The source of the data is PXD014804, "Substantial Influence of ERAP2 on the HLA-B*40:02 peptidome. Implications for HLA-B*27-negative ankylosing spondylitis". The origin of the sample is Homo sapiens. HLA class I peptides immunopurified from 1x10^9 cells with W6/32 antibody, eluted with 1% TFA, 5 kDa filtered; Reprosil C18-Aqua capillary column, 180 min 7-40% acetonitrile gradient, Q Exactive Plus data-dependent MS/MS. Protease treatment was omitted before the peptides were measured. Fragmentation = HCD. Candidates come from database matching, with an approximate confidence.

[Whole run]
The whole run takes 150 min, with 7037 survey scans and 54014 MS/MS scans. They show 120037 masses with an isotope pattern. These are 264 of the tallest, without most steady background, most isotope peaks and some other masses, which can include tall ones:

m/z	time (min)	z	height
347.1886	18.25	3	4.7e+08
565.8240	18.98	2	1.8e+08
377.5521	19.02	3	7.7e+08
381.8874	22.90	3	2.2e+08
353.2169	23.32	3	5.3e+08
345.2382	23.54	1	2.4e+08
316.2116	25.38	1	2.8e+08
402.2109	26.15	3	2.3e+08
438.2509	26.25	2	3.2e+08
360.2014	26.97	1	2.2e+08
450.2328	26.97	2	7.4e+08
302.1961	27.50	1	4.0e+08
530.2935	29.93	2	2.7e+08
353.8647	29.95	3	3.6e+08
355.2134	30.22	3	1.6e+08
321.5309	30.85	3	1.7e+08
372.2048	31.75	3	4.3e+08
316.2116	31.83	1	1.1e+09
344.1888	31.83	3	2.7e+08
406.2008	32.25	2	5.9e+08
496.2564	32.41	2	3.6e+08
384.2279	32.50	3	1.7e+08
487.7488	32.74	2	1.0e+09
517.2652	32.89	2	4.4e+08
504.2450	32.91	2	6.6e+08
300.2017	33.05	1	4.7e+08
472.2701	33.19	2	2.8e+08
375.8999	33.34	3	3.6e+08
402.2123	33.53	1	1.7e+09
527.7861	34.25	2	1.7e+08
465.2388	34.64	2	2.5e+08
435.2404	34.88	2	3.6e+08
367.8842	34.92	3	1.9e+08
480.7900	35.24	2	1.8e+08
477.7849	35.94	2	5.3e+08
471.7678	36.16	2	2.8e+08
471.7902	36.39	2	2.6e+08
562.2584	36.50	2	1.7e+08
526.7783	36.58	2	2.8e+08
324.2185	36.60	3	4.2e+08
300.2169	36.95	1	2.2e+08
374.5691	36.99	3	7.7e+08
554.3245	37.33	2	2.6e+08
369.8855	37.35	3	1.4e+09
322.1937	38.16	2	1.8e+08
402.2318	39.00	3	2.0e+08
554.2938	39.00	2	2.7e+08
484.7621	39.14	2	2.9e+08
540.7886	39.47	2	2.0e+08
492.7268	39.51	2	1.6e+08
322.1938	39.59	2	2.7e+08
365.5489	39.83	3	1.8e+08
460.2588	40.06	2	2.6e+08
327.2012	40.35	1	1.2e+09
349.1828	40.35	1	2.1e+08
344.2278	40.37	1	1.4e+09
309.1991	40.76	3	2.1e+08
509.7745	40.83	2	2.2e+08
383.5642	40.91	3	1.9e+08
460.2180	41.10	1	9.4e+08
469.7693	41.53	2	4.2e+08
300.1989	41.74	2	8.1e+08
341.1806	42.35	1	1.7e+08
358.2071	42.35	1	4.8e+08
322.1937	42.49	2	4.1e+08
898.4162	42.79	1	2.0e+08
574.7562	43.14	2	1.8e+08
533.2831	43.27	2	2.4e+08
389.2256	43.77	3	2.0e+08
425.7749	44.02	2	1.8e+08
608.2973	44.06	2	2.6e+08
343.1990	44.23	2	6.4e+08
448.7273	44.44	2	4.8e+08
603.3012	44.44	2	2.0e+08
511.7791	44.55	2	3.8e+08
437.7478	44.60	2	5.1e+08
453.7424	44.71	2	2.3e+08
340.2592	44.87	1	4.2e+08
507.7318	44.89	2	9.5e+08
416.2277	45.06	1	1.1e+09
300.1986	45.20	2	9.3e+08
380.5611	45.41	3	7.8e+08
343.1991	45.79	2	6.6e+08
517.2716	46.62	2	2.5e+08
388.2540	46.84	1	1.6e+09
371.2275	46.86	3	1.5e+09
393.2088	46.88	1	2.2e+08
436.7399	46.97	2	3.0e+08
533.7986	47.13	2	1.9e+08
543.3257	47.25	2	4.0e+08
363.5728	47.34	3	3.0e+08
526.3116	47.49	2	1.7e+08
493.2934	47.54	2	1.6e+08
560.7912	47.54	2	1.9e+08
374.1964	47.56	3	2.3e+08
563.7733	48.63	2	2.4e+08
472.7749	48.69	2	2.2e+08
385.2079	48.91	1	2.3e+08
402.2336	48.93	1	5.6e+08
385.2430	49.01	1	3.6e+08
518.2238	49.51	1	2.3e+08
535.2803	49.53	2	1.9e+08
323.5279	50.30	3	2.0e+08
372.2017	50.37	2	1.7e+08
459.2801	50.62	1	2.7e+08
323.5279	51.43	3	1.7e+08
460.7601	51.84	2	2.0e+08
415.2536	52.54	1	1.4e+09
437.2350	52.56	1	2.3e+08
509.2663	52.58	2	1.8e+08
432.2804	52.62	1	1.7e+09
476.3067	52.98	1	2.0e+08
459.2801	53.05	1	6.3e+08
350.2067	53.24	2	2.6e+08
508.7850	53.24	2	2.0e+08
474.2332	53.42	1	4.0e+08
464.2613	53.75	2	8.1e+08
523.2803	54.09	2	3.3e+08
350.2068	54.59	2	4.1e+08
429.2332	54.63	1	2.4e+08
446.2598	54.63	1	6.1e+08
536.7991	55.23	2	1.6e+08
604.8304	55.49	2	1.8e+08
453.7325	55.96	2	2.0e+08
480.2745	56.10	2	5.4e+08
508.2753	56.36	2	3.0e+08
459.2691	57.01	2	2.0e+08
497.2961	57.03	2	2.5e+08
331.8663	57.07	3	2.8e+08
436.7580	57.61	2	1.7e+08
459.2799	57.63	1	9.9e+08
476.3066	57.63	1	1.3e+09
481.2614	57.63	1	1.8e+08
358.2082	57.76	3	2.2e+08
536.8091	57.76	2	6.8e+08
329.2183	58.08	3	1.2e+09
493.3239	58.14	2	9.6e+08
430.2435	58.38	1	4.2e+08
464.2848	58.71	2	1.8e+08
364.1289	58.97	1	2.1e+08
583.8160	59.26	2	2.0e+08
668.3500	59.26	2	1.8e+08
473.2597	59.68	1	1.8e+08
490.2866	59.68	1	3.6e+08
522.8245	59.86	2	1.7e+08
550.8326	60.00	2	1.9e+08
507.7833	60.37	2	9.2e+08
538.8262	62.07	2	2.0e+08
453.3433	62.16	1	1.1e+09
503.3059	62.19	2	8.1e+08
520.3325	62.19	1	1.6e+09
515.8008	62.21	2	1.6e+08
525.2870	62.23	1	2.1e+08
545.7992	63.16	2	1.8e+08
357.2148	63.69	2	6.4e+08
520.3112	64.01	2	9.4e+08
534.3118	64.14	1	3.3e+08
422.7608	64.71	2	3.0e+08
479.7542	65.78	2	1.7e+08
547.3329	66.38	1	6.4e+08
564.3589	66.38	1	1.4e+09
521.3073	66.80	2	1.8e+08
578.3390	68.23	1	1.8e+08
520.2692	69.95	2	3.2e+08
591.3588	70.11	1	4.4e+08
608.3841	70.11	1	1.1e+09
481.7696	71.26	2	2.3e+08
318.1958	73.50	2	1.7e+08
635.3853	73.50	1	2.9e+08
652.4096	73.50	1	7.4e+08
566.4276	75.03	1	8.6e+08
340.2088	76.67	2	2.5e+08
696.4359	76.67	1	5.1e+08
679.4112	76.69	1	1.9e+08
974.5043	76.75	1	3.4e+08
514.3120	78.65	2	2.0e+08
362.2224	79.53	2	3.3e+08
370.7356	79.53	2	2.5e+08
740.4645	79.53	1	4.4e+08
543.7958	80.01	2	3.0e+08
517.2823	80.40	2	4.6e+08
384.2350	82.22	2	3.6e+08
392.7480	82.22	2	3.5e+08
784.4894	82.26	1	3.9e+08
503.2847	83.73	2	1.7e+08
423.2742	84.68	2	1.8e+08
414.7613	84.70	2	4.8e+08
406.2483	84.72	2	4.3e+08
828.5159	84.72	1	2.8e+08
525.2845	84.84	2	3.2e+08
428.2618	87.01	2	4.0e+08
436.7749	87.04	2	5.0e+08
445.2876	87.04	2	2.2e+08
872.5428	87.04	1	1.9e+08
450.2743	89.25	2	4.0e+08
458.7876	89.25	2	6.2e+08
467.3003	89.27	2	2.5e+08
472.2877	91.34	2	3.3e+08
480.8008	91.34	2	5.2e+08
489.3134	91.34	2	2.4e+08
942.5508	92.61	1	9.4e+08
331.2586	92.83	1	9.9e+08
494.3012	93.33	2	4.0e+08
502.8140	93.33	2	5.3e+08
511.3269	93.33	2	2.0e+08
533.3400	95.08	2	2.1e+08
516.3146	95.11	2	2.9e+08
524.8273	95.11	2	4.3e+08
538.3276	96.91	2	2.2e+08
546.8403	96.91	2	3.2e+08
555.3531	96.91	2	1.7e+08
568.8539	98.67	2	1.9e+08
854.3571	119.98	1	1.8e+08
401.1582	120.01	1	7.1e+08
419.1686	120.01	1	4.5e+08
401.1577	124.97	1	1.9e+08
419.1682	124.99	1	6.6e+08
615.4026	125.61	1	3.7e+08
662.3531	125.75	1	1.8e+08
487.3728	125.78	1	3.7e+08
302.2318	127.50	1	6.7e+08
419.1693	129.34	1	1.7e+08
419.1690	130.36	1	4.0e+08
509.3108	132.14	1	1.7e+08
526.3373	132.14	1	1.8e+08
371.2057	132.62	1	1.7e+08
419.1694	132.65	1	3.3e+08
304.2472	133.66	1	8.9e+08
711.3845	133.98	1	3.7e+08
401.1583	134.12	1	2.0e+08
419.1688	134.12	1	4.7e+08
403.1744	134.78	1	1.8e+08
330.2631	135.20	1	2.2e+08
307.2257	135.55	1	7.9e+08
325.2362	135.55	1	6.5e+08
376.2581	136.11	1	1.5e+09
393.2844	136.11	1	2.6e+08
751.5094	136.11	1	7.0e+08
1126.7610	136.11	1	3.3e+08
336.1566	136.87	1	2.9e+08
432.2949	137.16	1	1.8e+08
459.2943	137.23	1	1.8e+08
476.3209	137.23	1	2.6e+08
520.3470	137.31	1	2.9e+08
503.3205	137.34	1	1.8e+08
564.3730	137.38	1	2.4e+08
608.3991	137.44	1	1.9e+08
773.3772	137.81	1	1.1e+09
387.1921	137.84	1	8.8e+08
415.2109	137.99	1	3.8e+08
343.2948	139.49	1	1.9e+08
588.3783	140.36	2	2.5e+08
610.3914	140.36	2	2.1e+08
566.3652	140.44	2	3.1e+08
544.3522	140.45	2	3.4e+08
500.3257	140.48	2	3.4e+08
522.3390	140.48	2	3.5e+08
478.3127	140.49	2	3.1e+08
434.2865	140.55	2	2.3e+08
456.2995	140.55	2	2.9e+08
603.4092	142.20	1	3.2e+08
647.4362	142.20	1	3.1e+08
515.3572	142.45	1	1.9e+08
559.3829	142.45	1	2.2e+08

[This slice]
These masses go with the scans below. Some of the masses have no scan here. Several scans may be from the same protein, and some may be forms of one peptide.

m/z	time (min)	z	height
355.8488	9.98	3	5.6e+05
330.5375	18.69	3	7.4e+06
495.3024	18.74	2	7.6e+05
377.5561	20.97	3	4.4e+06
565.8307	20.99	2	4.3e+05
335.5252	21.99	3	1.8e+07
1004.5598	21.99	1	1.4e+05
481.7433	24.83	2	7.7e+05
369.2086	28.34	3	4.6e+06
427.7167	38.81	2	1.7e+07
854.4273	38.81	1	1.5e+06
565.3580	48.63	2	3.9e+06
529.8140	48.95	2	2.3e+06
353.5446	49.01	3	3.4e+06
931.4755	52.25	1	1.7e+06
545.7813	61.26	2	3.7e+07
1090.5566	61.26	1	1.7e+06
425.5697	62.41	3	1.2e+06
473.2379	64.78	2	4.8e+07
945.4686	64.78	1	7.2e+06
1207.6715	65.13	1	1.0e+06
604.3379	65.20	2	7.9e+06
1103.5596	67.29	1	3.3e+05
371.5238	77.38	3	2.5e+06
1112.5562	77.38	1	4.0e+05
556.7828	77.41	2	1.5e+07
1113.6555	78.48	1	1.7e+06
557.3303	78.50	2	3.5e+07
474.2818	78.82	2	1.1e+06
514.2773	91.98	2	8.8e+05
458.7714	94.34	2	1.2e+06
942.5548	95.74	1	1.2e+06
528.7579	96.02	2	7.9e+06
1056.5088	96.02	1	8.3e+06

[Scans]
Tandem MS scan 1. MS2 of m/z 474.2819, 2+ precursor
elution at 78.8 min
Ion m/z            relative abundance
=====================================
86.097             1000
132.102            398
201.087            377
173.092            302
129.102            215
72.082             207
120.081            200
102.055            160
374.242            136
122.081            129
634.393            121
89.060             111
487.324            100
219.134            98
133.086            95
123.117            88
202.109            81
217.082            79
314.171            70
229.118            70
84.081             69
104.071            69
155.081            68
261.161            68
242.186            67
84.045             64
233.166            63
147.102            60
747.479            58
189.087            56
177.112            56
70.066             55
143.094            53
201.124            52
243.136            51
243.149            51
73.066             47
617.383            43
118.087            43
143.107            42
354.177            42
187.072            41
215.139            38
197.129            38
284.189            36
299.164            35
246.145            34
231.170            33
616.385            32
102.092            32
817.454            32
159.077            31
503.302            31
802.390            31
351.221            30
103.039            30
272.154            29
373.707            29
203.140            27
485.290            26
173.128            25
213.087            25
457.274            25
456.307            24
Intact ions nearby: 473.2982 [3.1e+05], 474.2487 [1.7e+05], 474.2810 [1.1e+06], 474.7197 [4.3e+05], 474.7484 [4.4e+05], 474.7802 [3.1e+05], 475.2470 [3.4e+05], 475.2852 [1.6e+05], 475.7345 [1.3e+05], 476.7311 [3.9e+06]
Matched peaks:
m/z 132.10: y1
m/z 246.15: y2
m/z 374.24: y3
m/z 487.32: y4
m/z 634.39: y5
m/z 747.48: y6
m/z 201.09: b2
m/z 314.17: b3
m/z 229.12: y2-NH3
m/z 173.09: a2
m/z 215.14: EI-CO internal
m/z 233.17: IF-CO internal
m/z 242.19: LK internal
m/z 243.14: EI internal
m/z 261.16: IF internal
m/z 503.30: FLKN internal
m/z 84.05: immonium E-H2O
m/z 84.08: immonium K-NH3
m/z 86.10: immonium L/I
m/z 102.06: immonium E
m/z 120.08: immonium F
Putative peptide: AEIFLKNL [99%]

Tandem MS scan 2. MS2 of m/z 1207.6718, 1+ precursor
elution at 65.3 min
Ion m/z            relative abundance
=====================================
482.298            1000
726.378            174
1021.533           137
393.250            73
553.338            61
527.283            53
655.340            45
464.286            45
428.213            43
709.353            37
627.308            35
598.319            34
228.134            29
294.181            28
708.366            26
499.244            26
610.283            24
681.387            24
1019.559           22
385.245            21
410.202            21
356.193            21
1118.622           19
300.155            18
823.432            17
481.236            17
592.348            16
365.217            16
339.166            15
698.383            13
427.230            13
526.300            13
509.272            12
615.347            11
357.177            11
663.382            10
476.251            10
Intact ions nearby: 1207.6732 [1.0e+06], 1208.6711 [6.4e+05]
Matched peaks:
m/z 385.25: y4
m/z 482.30: y5
m/z 553.34: y6
m/z 681.39: y7
m/z 300.16: b3
m/z 428.21: b4
m/z 527.28: b5
m/z 655.34: b6
m/z 726.38: b7
m/z 823.43: b8
m/z 1019.56: b10
m/z 1118.62: b11
m/z 708.37: b7-H2O
m/z 709.35: b7-NH3
m/z 698.38: a7
m/z 228.13: VQ internal
m/z 294.18: PPV internal
m/z 339.17: EVQ-H2O internal
m/z 356.19: QVQ internal
m/z 357.18: EVQ internal
m/z 365.22: APPV internal
m/z 393.25: PPVV internal
m/z 427.23: QVQA internal
Putative peptide: AEVQVQAPPVVA [99%]

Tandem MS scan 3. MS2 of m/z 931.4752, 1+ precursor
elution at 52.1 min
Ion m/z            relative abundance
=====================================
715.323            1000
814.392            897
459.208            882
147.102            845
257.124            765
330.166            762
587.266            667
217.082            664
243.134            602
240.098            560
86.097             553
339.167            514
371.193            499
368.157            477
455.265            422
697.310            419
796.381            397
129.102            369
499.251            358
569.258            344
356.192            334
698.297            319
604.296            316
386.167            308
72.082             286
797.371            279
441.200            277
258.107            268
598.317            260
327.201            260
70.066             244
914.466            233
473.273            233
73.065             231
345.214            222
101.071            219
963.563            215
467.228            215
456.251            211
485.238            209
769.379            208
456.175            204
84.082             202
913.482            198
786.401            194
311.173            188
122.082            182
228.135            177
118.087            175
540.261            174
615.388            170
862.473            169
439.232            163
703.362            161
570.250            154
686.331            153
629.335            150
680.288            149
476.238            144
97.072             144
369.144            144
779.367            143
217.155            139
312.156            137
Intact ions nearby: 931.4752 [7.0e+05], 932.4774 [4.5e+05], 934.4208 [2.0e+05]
Matched peaks:
m/z 118.09: y1
m/z 217.16: y2
m/z 345.21: y3
m/z 473.27: y4
m/z 217.08: b2
m/z 330.17: b3
m/z 459.21: b4
m/z 587.27: b5
m/z 715.32: b6
m/z 814.39: b7
m/z 327.20: y3-H2O
m/z 455.27: y4-H2O
m/z 456.25: y4-NH3
m/z 441.20: b4-H2O
m/z 569.26: b5-H2O
m/z 697.31: b6-H2O
m/z 698.30: b6-NH3
m/z 796.38: b7-H2O
m/z 797.37: b7-NH3
m/z 786.40: a7
m/z 228.14: QV internal
m/z 240.10: EQ-H2O internal
m/z 243.13: EL internal
m/z 257.12: QQ internal
m/z 258.11: EQ internal
m/z 356.19: QQV internal
m/z 368.16: EQQ-H2O internal
m/z 371.19: LEQ internal
m/z 386.17: EQQ internal
m/z 485.24: EQQV internal
m/z 499.25: LEQQ internal
m/z 72.08: immonium V
m/z 86.10: immonium L/I
m/z 101.07: immonium Q
Putative peptide: SELEQQVV [99%]

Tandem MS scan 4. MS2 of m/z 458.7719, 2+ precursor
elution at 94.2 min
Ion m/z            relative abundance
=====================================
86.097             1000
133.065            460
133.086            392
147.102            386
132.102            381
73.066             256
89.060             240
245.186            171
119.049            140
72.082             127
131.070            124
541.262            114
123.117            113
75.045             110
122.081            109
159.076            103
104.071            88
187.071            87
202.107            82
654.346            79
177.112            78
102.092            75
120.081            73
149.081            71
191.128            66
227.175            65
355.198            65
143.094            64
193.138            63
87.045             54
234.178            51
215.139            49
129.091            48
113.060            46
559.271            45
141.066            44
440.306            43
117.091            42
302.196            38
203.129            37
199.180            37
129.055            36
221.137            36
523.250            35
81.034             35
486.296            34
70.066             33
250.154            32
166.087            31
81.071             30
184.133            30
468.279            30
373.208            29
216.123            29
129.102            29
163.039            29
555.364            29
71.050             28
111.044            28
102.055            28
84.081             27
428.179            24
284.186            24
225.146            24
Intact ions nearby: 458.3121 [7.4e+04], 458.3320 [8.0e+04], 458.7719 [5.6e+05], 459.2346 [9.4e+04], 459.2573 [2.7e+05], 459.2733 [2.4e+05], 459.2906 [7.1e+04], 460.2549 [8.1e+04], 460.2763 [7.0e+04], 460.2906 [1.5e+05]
Matched peaks:
m/z 132.10: y1
m/z 245.19: y2
m/z 187.07: b2
m/z 559.27: b6
m/z 227.18: y2-H2O
m/z 428.18: b5-H2O
m/z 541.26: b6-H2O
m/z 654.35: b7-H2O
m/z 159.08: a2
m/z 373.21: SATI internal
m/z 86.10: immonium L/I
m/z 102.06: immonium E
Putative peptide: GESATIILL [70%] or something else [30%]

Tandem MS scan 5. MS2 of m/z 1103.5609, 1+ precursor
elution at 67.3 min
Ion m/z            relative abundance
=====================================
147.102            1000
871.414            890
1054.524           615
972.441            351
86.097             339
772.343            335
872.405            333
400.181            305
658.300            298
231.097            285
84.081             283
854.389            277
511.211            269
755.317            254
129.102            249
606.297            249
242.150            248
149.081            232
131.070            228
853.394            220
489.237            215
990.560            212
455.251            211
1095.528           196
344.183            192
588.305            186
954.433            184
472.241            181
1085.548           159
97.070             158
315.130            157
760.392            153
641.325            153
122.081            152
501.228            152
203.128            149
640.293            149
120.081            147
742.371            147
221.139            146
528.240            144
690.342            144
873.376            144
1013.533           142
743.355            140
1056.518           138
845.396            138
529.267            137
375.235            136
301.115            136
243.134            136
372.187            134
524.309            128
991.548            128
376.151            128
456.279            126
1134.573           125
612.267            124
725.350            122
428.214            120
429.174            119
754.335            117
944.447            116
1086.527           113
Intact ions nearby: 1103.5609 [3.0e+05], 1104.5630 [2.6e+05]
Matched peaks:
m/z 760.39: y7
m/z 231.10: b2
m/z 344.18: b3
m/z 472.24: b4
m/z 529.27: b5
m/z 658.30: b6
m/z 772.34: b7
m/z 871.41: b8
m/z 742.37: y7-H2O
m/z 743.36: y7-NH3
m/z 640.29: b6-H2O
m/z 754.34: b7-H2O
m/z 755.32: b7-NH3
m/z 853.39: b8-H2O
m/z 854.39: b8-NH3
m/z 1085.55: p-H2O
m/z 1086.53: p-NH3
m/z 301.12: GEN internal
m/z 315.13: QGE internal
m/z 400.18: GENV internal
m/z 428.21: EIQG internal
m/z 429.17: QGEN internal
m/z 86.10: immonium L/I
Putative peptide: TEIQGENVTL [99%]

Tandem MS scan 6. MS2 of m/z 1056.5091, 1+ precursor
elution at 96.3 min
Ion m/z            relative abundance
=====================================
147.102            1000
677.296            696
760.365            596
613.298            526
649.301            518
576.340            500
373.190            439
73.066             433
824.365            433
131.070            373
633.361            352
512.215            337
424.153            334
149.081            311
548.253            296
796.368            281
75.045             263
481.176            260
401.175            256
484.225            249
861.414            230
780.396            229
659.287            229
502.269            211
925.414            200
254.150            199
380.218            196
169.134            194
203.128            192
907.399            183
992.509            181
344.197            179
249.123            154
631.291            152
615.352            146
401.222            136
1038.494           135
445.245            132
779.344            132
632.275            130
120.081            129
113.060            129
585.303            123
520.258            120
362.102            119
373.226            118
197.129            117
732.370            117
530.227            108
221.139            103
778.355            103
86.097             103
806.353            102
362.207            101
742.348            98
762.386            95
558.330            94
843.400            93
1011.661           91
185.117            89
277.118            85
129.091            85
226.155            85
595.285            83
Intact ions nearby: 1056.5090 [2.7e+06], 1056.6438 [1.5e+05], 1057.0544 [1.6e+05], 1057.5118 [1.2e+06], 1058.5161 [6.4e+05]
Matched peaks:
m/z 380.22: y3
m/z 576.34: y5
m/z 633.36: y6
m/z 780.40: y7
m/z 277.12: b2
m/z 424.15: b3
m/z 481.18: b4
m/z 677.30: b6
m/z 824.37: b7
m/z 925.41: b8
m/z 362.21: y3-H2O
m/z 558.33: y5-H2O
m/z 615.35: y6-H2O
m/z 762.39: y7-H2O
m/z 613.30: b6-CH4SO
m/z 659.29: b6-H2O
m/z 760.37: b7-CH4SO
m/z 806.35: b7-H2O
m/z 861.41: b8-CH4SO
m/z 907.40: b8-H2O
m/z 249.12: a2
m/z 649.30: a6
m/z 796.37: a7
m/z 992.51: p-CH4SO
m/z 1038.49: p-H2O
m/z 254.15: GPV internal
m/z 344.20: PVF internal
m/z 445.25: PVFT internal
m/z 86.10: immonium L/I
m/z 120.08: immonium F
Putative peptide: FEM(ox)GPVFTL [99%]

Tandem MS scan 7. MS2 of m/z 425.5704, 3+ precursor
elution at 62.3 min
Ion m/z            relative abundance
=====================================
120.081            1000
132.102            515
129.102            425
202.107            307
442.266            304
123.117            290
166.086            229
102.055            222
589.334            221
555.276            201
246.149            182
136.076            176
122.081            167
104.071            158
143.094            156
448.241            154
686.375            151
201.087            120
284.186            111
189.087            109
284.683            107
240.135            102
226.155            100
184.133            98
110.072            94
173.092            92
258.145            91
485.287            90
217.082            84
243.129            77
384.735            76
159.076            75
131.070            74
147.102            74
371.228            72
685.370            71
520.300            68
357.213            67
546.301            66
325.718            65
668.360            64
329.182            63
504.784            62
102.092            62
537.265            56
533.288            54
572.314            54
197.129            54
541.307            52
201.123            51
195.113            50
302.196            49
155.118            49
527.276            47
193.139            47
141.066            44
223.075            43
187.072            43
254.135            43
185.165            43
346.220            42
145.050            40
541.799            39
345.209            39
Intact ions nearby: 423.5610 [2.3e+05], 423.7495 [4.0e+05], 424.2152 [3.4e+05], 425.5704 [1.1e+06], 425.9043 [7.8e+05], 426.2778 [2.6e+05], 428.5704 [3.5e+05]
Matched peaks:
m/z 132.10: y1
m/z 258.15: b2
m/z 371.23: b3
m/z 442.27: b4
m/z 589.33: b5
m/z 668.36: y6-H2O
m/z 240.14: b2-H2O
m/z 329.18: KAE internal
m/z 555.28: PKAEE internal
m/z 102.06: immonium E
m/z 120.08: immonium F
Putative peptide: KEIAFPKAEEL [99%]

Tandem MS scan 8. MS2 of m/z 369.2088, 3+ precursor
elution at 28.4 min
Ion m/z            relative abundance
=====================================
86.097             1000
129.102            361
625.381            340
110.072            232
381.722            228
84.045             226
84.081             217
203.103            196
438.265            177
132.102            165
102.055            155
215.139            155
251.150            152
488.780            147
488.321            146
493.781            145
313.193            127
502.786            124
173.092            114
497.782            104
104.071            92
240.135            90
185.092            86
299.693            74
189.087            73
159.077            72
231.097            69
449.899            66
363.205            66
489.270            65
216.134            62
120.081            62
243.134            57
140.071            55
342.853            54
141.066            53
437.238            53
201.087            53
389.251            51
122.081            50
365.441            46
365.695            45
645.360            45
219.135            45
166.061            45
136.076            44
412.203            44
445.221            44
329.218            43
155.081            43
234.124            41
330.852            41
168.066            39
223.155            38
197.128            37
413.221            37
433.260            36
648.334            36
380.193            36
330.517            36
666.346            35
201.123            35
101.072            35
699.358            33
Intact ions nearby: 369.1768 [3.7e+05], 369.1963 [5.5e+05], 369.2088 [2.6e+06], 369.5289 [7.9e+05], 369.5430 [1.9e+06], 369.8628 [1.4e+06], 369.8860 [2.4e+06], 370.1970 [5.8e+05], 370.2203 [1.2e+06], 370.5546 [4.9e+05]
Matched peaks:
m/z 132.10: y1
m/z 389.25: y3
m/z 488.32: y4
m/z 625.38: y5
m/z 313.19: y5 2+
m/z 381.72: y6 2+
m/z 438.27: y7 2+
m/z 502.79: y8 2+
m/z 231.10: b2
m/z 437.24: b7 2+
m/z 215.14: y2-H2O
m/z 493.78: y8-H2O 2+
m/z 699.36: b6-H2O
m/z 203.10: a2
m/z 363.21: p-H2O 3+
m/z 223.16: LH-CO internal
m/z 243.13: EL internal
m/z 251.15: LH internal
m/z 380.19: ELH internal
m/z 84.05: immonium E-H2O
m/z 86.10: immonium L/I
m/z 102.06: immonium E
m/z 110.07: immonium H
Putative peptide: TELHHVRTL [99%]

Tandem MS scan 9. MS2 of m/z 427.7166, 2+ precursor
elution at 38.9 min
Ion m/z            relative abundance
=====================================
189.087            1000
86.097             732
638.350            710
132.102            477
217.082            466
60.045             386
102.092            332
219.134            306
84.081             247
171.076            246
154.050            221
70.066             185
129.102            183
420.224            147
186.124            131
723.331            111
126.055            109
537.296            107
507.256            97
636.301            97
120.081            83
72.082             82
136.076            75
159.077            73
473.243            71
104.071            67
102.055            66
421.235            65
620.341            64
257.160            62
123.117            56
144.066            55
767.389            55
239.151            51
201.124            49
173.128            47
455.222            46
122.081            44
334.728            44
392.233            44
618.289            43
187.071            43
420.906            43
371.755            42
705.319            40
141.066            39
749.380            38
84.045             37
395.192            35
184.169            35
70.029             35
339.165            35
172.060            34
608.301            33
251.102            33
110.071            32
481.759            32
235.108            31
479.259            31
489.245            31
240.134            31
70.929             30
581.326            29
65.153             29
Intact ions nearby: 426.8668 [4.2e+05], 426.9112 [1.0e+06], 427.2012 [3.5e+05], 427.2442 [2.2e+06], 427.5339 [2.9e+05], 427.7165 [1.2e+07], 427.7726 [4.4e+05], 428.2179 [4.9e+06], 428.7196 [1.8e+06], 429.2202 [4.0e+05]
Matched peaks:
m/z 132.10: y1
m/z 219.13: y2
m/z 581.33: y5
m/z 638.35: y6
m/z 767.39: y7
m/z 217.08: b2
m/z 636.30: b6
m/z 723.33: b7
m/z 201.12: y2-H2O
m/z 620.34: y6-H2O
m/z 749.38: y7-H2O
m/z 455.22: b5-H2O
m/z 618.29: b6-H2O
m/z 705.32: b7-H2O
m/z 60.05: a1
m/z 189.09: a2
m/z 608.30: a6
m/z 159.08: EG-CO internal
m/z 186.12: GK internal
m/z 187.07: EG internal
m/z 235.11: AY internal
m/z 251.10: YS internal
m/z 257.16: GKA internal
m/z 420.22: GKAY internal
m/z 84.05: immonium E-H2O
m/z 84.08: immonium K-NH3
m/z 86.10: immonium L/I
m/z 102.06: immonium E
m/z 136.08: immonium Y
Putative peptide: SEGKAYSL [99%]

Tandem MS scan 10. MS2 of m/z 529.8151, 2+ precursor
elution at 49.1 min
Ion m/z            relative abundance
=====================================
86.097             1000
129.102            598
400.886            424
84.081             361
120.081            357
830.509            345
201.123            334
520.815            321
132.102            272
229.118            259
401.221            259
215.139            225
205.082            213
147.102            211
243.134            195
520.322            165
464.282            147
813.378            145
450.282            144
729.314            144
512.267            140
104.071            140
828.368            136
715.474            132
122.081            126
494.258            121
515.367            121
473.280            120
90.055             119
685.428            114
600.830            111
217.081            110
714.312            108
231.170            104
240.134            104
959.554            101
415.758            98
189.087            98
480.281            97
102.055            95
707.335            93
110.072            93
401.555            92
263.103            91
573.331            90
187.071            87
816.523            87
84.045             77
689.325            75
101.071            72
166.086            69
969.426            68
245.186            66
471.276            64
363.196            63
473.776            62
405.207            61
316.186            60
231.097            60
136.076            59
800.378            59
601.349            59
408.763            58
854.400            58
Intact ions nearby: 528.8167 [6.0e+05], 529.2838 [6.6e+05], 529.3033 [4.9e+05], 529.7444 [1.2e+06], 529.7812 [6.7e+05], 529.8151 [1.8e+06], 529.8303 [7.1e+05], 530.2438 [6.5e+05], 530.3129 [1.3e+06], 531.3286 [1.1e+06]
Matched peaks:
m/z 132.10: y1
m/z 515.37: y4
m/z 715.47: y6
m/z 830.51: y7
m/z 415.76: y7 2+
m/z 959.55: y8
m/z 480.28: y8 2+
m/z 229.12: b2
m/z 471.28: y8-H2O 2+
m/z 201.12: a2
m/z 520.82: p-H2O 2+
m/z 84.05: immonium E-H2O
m/z 84.08: immonium K-NH3
m/z 86.10: immonium L/I
m/z 102.06: immonium E
Putative peptide: VEDSIVRKL [99%]

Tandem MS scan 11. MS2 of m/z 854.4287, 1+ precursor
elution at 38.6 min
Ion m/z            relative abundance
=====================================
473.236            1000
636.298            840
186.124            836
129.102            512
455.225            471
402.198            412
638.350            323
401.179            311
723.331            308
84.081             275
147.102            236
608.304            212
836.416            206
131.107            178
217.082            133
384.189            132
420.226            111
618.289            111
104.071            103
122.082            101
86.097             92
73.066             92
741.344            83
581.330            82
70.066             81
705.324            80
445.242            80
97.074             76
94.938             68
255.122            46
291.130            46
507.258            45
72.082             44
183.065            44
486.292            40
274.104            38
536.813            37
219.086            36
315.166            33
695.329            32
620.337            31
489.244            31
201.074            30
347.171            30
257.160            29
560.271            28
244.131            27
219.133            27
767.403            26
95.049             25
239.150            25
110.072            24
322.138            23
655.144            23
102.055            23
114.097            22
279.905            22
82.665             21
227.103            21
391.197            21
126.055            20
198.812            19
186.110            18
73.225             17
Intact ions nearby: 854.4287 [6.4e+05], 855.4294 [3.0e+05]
Same neutral mass as scan 9, in a different charge state and at about the same time. Shared peaks include that scan's b2, b6, b7, y2, y5 and y6.
Matched peaks:
m/z 219.13: y2
m/z 581.33: y5
m/z 638.35: y6
m/z 217.08: b2
m/z 274.10: b3
m/z 402.20: b4
m/z 473.24: b5
m/z 636.30: b6
m/z 723.33: b7
m/z 620.34: y6-H2O
m/z 384.19: b4-H2O
m/z 455.23: b5-H2O
m/z 618.29: b6-H2O
m/z 705.32: b7-H2O
m/z 445.24: a5
m/z 608.30: a6
m/z 836.42: p-H2O
m/z 186.12: GK internal
m/z 257.16: GKA internal
m/z 315.17: EGK internal
m/z 322.14: AYS internal
m/z 420.23: GKAY internal
m/z 84.08: immonium K-NH3
m/z 86.10: immonium L/I
m/z 102.06: immonium E
Putative peptide: SEGKAYSL [99%]

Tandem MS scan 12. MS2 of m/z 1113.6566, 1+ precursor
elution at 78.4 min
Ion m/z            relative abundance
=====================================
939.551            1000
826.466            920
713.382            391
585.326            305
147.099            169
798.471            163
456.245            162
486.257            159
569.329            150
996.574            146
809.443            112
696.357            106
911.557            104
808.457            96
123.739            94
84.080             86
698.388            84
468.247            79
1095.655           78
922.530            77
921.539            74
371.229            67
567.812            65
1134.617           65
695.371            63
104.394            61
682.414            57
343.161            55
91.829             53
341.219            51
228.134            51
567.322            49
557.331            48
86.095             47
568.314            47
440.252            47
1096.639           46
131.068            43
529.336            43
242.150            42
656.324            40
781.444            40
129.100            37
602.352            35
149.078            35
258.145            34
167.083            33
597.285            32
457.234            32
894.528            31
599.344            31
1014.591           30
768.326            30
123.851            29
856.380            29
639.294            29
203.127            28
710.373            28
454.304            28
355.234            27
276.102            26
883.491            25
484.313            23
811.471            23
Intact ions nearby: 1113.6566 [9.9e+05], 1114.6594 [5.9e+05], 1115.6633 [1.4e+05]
Matched peaks:
m/z 529.34: y5
m/z 258.15: b2
m/z 371.23: b3
m/z 486.26: b4
m/z 585.33: b5
m/z 713.38: b6
m/z 826.47: b7
m/z 939.55: b8
m/z 996.57: b9
m/z 567.32: b5-H2O
m/z 695.37: b6-H2O
m/z 696.36: b6-NH3
m/z 808.46: b7-H2O
m/z 809.44: b7-NH3
m/z 921.54: b8-H2O
m/z 922.53: b8-NH3
m/z 557.33: a5
m/z 798.47: a7
m/z 911.56: a8
m/z 1095.66: p-H2O
m/z 1096.64: p-NH3
m/z 228.13: VQ internal
m/z 242.15: QI internal
m/z 341.22: VQI internal
m/z 343.16: DVQ internal
m/z 355.23: QII internal
m/z 454.30: VQII internal
m/z 456.25: LDVQ internal
m/z 84.08: immonium K-NH3
m/z 86.10: immonium L/I
Putative peptide: KELDVQIIGV [99%]

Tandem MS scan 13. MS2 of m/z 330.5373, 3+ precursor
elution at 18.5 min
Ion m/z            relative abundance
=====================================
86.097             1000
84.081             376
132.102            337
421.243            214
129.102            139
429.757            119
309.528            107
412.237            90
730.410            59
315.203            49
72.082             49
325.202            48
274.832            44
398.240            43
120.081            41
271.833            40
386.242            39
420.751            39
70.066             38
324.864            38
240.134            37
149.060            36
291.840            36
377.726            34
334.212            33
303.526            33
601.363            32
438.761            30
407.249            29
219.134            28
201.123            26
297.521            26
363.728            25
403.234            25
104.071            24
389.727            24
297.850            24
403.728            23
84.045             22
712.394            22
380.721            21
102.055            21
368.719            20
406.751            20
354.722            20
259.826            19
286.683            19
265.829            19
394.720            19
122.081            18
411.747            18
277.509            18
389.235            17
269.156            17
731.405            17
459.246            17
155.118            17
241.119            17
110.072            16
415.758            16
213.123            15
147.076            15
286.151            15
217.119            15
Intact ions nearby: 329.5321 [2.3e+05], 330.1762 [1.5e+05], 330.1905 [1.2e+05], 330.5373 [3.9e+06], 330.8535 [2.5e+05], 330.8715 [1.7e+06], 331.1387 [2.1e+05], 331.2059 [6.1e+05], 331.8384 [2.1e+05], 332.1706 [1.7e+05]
Matched peaks:
m/z 132.10: y1
m/z 219.13: y2
m/z 386.24: b3
m/z 429.76: b8 2+
m/z 201.12: y2-H2O
m/z 240.13: b2-H2O
m/z 241.12: b2-NH3
m/z 334.21: b6-NH3 2+
m/z 377.73: b7-NH3 2+
m/z 420.75: b8-H2O 2+
m/z 421.24: b8-NH3 2+
m/z 324.86: p-NH3 3+
m/z 84.05: immonium E-H2O
m/z 84.08: immonium K-NH3
m/z 86.10: immonium L/I
m/z 102.06: immonium E
Putative peptide: KEKGKISSL [90%]

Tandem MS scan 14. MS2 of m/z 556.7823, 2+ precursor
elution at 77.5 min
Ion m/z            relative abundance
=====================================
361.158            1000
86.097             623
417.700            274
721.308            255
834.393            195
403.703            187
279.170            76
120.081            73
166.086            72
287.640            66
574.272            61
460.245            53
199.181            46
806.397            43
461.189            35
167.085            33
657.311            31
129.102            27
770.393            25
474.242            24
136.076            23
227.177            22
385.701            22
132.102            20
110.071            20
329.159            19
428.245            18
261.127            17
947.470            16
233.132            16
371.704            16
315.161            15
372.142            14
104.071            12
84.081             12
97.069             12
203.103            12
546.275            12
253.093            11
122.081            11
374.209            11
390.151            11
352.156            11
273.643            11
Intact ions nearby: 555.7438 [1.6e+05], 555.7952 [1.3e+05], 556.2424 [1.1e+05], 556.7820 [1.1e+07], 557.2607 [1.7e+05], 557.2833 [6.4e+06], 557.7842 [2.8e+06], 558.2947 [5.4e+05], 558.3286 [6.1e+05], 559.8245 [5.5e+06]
Matched peaks:
m/z 166.09: y1
m/z 279.17: y2
m/z 253.09: b2
m/z 390.15: b3
m/z 461.19: b4
m/z 574.27: b5
m/z 287.64: b5 2+
m/z 721.31: b6
m/z 361.16: b6 2+
m/z 834.39: b7
m/z 417.70: b7 2+
m/z 947.47: b8
m/z 474.24: b8 2+
m/z 372.14: b3-H2O
m/z 657.31: b6-CH4SO
m/z 352.16: b6-H2O 2+
m/z 770.39: b7-CH4SO
m/z 546.28: a5
m/z 806.40: a7
m/z 199.18: II-CO internal
m/z 227.18: II internal
m/z 233.13: LM(ox)-CO internal
m/z 261.13: LM(ox) internal
m/z 374.21: LM(ox)I internal
m/z 86.10: immonium L/I
m/z 110.07: immonium H
m/z 120.08: immonium F
Putative peptide: HDHALM(ox)IIF [99%]

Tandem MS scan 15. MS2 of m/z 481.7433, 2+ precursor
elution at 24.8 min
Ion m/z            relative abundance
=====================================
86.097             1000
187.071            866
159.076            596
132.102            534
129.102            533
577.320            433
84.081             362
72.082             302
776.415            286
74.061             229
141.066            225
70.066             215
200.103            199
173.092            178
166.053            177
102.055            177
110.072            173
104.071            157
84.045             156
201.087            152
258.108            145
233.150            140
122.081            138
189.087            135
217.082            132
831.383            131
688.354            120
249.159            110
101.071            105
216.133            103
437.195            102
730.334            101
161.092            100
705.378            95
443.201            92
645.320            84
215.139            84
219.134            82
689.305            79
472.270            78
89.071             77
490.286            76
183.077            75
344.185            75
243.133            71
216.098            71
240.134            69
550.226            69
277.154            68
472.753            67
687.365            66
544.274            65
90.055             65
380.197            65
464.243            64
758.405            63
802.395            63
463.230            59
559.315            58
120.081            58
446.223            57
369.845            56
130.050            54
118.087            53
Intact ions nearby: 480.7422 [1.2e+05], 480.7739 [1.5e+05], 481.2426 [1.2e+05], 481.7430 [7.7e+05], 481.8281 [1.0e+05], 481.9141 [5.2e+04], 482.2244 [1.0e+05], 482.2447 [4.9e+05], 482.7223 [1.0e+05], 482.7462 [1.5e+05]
Matched peaks:
m/z 132.10: y1
m/z 233.15: y2
m/z 490.29: y4
m/z 577.32: y5
m/z 705.38: y6
m/z 776.42: y7
m/z 187.07: b2
m/z 258.11: b3
m/z 730.33: b7
m/z 831.38: b8
m/z 215.14: y2-H2O
m/z 344.19: y3-H2O
m/z 559.32: y5-H2O
m/z 687.37: y6-H2O
m/z 688.35: y6-NH3
m/z 758.41: y7-H2O
m/z 380.20: y7-NH3 2+
m/z 159.08: a2
m/z 173.09: EA-CO internal
m/z 183.08: EA-H2O internal
m/z 200.10: AQ internal
m/z 201.09: EA internal
m/z 216.10: QS internal
m/z 216.13: SK internal
m/z 446.22: SKET internal
m/z 74.06: immonium T
m/z 84.05: immonium E-H2O
m/z 84.08: immonium K-NH3
m/z 86.10: immonium L/I
m/z 101.07: immonium Q
m/z 102.06: immonium E
Putative peptide: GEAQSKETL [99%]

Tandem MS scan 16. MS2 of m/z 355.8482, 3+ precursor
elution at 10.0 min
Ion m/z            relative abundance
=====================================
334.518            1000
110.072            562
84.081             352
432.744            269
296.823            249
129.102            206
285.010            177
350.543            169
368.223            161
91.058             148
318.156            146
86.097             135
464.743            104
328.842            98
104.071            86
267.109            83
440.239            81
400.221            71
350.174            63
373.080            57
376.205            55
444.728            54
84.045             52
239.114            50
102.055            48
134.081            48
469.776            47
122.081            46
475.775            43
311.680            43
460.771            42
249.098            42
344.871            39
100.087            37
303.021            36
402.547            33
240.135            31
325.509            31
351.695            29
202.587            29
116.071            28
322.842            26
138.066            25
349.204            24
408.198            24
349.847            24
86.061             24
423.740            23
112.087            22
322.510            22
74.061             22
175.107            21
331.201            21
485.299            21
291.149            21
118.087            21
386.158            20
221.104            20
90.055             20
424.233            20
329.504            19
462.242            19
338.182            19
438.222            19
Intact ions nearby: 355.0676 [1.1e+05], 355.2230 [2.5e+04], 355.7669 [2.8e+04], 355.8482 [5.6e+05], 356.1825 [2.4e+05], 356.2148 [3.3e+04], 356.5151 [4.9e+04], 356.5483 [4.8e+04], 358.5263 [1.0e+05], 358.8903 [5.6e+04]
Matched peaks:
m/z 400.22: y6 2+
m/z 464.74: y7 2+
m/z 267.11: b2
m/z 202.59: b3 2+
m/z 368.22: y6-CH4SO 2+
m/z 432.74: y7-CH4SO 2+
m/z 249.10: b2-H2O
m/z 386.16: b3-H2O
m/z 239.11: a2
m/z 334.52: p-CH4SO 3+
m/z 349.85: p-H2O 3+
m/z 350.17: p-NH3 3+
m/z 84.05: immonium E-H2O
m/z 86.10: immonium L/I
m/z 102.06: immonium E
m/z 110.07: immonium H
m/z 112.09: immonium R-NH3
Putative peptide: HEHAM(ox)RRL [65%] or something else [35%]

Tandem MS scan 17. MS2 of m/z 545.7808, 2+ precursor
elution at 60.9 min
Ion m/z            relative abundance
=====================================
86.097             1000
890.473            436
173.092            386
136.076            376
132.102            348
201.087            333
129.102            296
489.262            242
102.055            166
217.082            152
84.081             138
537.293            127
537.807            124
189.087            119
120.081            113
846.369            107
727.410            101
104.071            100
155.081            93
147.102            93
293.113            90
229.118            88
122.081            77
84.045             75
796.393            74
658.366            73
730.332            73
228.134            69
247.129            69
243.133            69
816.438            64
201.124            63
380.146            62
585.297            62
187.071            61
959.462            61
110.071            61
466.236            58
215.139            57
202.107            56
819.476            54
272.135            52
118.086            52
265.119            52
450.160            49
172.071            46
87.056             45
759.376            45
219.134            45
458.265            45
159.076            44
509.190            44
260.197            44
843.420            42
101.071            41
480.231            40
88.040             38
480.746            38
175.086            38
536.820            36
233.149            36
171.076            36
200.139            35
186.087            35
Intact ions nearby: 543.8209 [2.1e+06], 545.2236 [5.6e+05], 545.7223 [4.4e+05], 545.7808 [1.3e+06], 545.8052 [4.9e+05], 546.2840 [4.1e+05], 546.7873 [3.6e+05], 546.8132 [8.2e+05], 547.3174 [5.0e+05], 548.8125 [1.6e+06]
Matched peaks:
m/z 132.10: y1
m/z 727.41: y6
m/z 890.47: y7
m/z 201.09: b2
m/z 846.37: b7
m/z 959.46: b8
m/z 480.23: b8 2+
m/z 173.09: a2
m/z 200.14: NL-CO internal
m/z 228.13: NL internal
m/z 265.12: EY-CO internal
m/z 272.14: DR internal
m/z 293.11: EY internal
m/z 84.05: immonium E-H2O
m/z 86.10: immonium L/I
m/z 87.06: immonium N
m/z 88.04: immonium D
m/z 102.06: immonium E
m/z 136.08: immonium Y
Putative peptide: AEYDRPNLL [98%]

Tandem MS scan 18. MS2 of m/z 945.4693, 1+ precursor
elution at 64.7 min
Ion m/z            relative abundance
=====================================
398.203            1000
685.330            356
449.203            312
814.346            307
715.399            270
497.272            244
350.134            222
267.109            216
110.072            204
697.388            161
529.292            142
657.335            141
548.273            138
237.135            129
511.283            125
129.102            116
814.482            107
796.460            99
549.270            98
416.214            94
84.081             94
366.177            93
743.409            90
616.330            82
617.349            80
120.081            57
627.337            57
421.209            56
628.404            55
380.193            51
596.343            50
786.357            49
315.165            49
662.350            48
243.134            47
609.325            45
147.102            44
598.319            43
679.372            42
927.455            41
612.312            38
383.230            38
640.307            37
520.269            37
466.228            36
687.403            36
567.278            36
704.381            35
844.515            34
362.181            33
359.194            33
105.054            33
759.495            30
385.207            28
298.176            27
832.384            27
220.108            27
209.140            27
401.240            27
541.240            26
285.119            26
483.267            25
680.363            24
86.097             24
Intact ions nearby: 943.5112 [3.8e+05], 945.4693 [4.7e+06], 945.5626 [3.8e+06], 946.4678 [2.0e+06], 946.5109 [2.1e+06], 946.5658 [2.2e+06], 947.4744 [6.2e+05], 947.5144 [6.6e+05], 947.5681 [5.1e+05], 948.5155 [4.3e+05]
Matched peaks:
m/z 398.20: y3
m/z 497.27: y4
m/z 596.34: y5
m/z 743.41: y6
m/z 350.13: b3
m/z 449.20: b4
m/z 548.27: b5
m/z 685.33: b6
m/z 243.13: y2-H2O
m/z 380.19: y3-H2O
m/z 421.21: a4
m/z 657.34: a6
m/z 927.46: p-H2O
m/z 209.14: VH-CO internal
m/z 237.14: VH internal
m/z 267.11: HE internal
m/z 366.18: VHE internal
m/z 86.10: immonium L/I
m/z 110.07: immonium H
m/z 120.08: immonium F
Putative peptide: SDFVVHEI [99%]

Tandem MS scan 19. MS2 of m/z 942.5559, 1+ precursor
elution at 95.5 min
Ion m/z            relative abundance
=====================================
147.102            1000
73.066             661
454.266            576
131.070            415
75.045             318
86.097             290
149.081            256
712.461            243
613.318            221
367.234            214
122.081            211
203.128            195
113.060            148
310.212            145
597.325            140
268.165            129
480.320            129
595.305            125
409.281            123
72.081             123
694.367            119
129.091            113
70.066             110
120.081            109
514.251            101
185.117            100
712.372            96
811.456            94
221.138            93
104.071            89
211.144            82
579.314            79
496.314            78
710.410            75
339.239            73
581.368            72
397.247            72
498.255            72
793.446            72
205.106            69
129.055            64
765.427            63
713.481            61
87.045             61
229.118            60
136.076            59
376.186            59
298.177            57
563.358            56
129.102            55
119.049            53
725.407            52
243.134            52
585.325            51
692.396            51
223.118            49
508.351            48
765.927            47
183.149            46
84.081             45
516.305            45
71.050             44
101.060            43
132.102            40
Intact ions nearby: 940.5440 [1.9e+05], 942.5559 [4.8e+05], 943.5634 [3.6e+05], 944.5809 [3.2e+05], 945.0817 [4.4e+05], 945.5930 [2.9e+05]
Matched peaks:
m/z 132.10: y1
m/z 712.46: y7
m/z 498.26: b5
m/z 597.33: b6
m/z 710.41: b7
m/z 811.46: b8
m/z 579.31: b6-H2O
m/z 692.40: b7-H2O
m/z 793.45: b8-H2O
m/z 70.07: immonium P
m/z 72.08: immonium V
m/z 86.10: immonium L/I
Putative peptide: TEPGLVLTL [90%]

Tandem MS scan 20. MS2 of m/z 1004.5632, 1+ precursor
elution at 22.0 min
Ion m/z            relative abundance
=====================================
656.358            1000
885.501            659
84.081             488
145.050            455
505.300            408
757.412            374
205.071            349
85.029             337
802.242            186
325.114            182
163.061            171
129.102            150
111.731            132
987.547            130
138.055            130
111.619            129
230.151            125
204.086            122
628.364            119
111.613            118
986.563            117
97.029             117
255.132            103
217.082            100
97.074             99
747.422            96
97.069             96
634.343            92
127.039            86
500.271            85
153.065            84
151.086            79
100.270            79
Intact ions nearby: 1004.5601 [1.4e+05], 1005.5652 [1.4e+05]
Matched peaks:
m/z 505.30: y5
m/z 634.34: y6
m/z 747.42: y7
m/z 500.27: b4
m/z 656.36: b6
m/z 757.41: b7
m/z 885.50: b8
m/z 230.15: a2
m/z 628.36: a6
m/z 986.56: p-H2O
m/z 987.55: p-NH3
m/z 84.08: immonium K-NH3
Putative peptide: KEIEGVTKT [99%]

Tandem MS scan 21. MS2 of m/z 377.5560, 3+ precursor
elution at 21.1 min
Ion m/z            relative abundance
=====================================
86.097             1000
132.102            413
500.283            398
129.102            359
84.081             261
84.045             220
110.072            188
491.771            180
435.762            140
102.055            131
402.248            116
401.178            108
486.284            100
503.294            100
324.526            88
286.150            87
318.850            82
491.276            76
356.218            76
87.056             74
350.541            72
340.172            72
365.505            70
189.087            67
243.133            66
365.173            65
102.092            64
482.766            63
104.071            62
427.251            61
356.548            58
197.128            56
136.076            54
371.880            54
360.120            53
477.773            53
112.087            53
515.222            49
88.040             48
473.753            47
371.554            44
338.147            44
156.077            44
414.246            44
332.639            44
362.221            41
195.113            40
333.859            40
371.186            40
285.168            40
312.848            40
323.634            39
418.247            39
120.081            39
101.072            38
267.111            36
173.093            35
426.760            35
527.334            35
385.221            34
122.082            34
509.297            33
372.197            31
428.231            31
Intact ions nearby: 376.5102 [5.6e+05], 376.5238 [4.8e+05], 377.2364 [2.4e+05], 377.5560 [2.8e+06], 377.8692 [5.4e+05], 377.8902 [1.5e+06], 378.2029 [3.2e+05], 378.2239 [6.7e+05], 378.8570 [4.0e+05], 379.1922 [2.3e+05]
Matched peaks:
m/z 132.10: y1
m/z 286.15: b2
m/z 414.25: b3
m/z 527.33: b4
m/z 435.76: b7 2+
m/z 500.28: b8 2+
m/z 243.13: y2-H2O
m/z 426.76: b7-H2O 2+
m/z 427.25: b7-NH3 2+
m/z 491.28: b8-H2O 2+
m/z 491.77: b8-NH3 2+
m/z 371.55: p-H2O 3+
m/z 371.88: p-NH3 3+
m/z 84.05: immonium E-H2O
m/z 84.08: immonium K-NH3
m/z 86.10: immonium L/I
m/z 101.07: immonium Q
m/z 102.06: immonium E
m/z 112.09: immonium R-NH3
Putative peptide: REKLKSQEI [98%]

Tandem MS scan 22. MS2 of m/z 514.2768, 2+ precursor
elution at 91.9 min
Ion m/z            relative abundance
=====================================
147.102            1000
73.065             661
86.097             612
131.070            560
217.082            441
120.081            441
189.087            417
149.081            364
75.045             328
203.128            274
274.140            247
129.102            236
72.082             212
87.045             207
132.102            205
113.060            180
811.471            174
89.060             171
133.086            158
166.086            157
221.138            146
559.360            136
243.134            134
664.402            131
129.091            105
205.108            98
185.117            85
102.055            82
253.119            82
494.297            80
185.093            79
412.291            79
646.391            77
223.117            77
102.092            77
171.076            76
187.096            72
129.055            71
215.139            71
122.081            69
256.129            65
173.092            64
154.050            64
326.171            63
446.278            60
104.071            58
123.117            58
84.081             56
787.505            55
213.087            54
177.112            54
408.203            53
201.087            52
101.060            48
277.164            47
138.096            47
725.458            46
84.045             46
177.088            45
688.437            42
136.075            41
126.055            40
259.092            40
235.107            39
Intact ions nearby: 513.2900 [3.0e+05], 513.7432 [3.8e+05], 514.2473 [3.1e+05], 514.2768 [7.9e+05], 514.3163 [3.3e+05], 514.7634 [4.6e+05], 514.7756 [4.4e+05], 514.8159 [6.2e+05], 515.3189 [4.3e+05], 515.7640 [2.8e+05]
Matched peaks:
m/z 166.09: y1
m/z 253.12: y2
m/z 494.30: y4
m/z 664.40: y6
m/z 811.47: y7
m/z 217.08: b2
m/z 235.11: y2-H2O
m/z 646.39: y6-H2O
m/z 189.09: a2
m/z 412.29: GLKI internal
m/z 446.28: FGLK internal
m/z 84.05: immonium E-H2O
m/z 84.08: immonium K-NH3
m/z 86.10: immonium L/I
m/z 102.06: immonium E
m/z 120.08: immonium F
Putative peptide: SEFGLKISF [99%]

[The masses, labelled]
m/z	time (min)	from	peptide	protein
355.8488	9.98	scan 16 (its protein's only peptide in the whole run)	HEHAM(ox)RRL (uncertain)	SMIM14, if the peptide is right (rests on one peptide)
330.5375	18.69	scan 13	KEKGKISSL	EXOC4
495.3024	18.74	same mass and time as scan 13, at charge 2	KEKGKISSL	EXOC4
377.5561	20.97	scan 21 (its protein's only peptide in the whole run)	REKLKSQEI	NUF2 (rests on one peptide)
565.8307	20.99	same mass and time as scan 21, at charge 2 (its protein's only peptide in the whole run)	REKLKSQEI	NUF2 (rests on one peptide)
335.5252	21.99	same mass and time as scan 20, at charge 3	KEIEGVTKT	EXOC4
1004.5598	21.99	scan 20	KEIEGVTKT	EXOC4
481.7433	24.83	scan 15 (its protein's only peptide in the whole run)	GEAQSKETL	ATG16L2 (rests on one peptide)
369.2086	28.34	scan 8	TELHHVRTL	ARHGEF2
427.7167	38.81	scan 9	SEGKAYSL	RCC1
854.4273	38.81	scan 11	SEGKAYSL	RCC1
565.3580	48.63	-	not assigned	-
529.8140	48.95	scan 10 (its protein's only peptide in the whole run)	VEDSIVRKL	CUL5 (rests on one peptide)
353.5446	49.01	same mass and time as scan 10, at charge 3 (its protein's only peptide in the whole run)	VEDSIVRKL	CUL5 (rests on one peptide)
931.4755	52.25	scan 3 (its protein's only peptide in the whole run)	SELEQQVV	XBP1 (rests on one peptide)
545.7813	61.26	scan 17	AEYDRPNLL	VPS41
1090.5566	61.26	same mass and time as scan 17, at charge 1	AEYDRPNLL	VPS41
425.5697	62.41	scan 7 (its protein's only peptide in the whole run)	KEIAFPKAEEL	STAMBP (rests on one peptide)
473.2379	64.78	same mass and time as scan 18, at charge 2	SDFVVHEI	PUS7
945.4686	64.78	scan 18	SDFVVHEI	PUS7
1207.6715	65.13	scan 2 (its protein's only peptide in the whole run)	AEVQVQAPPVVA	OXA1L (rests on one peptide)
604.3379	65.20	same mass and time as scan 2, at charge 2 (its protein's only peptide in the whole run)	AEVQVQAPPVVA	OXA1L (rests on one peptide)
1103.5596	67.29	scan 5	TEIQGENVTL	CREBBP
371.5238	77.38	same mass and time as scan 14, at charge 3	HDHALM(ox)IIF	MT-CO2
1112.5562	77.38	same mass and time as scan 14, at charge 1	HDHALM(ox)IIF	MT-CO2
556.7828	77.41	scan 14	HDHALM(ox)IIF	MT-CO2
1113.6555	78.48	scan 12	KELDVQIIGV	AZIN1
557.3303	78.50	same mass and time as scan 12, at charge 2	KELDVQIIGV	AZIN1
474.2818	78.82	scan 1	AEIFLKNL	CTH
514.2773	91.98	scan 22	SEFGLKISF	CTH
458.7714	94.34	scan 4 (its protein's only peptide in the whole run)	GESATIILL (uncertain)	GEM, if the peptide is right (rests on one peptide)
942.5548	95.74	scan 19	TEPGLVLTL	RCC1
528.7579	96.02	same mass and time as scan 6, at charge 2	FEM(ox)GPVFTL	MT-CO2
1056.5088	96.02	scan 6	FEM(ox)GPVFTL	MT-CO2

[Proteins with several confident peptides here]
- Scans 1 and 22: 2 peptides of Cystathionine gamma-lyase (CTH, P32929). These scans cover residues 126-134 and 325-332 of its 405 residues.
- Scans 6 and 14: 2 peptides of Cytochrome c oxidase subunit 2 (MT-CO2, P00403). These scans cover residues 24-32 and 219-227 of its 227 residues.
- Scans 9, 11 and 19: 2 peptides of Regulator of chromosome condensation (RCC1, P18754). These scans cover residues 32-40 and 311-318 of its 421 residues.
- Scans 13 and 20: 2 peptides of Exocyst complex component 4 (EXOC4, Q96A65). These scans cover residues 213-221 and 546-554 of its 974 residues.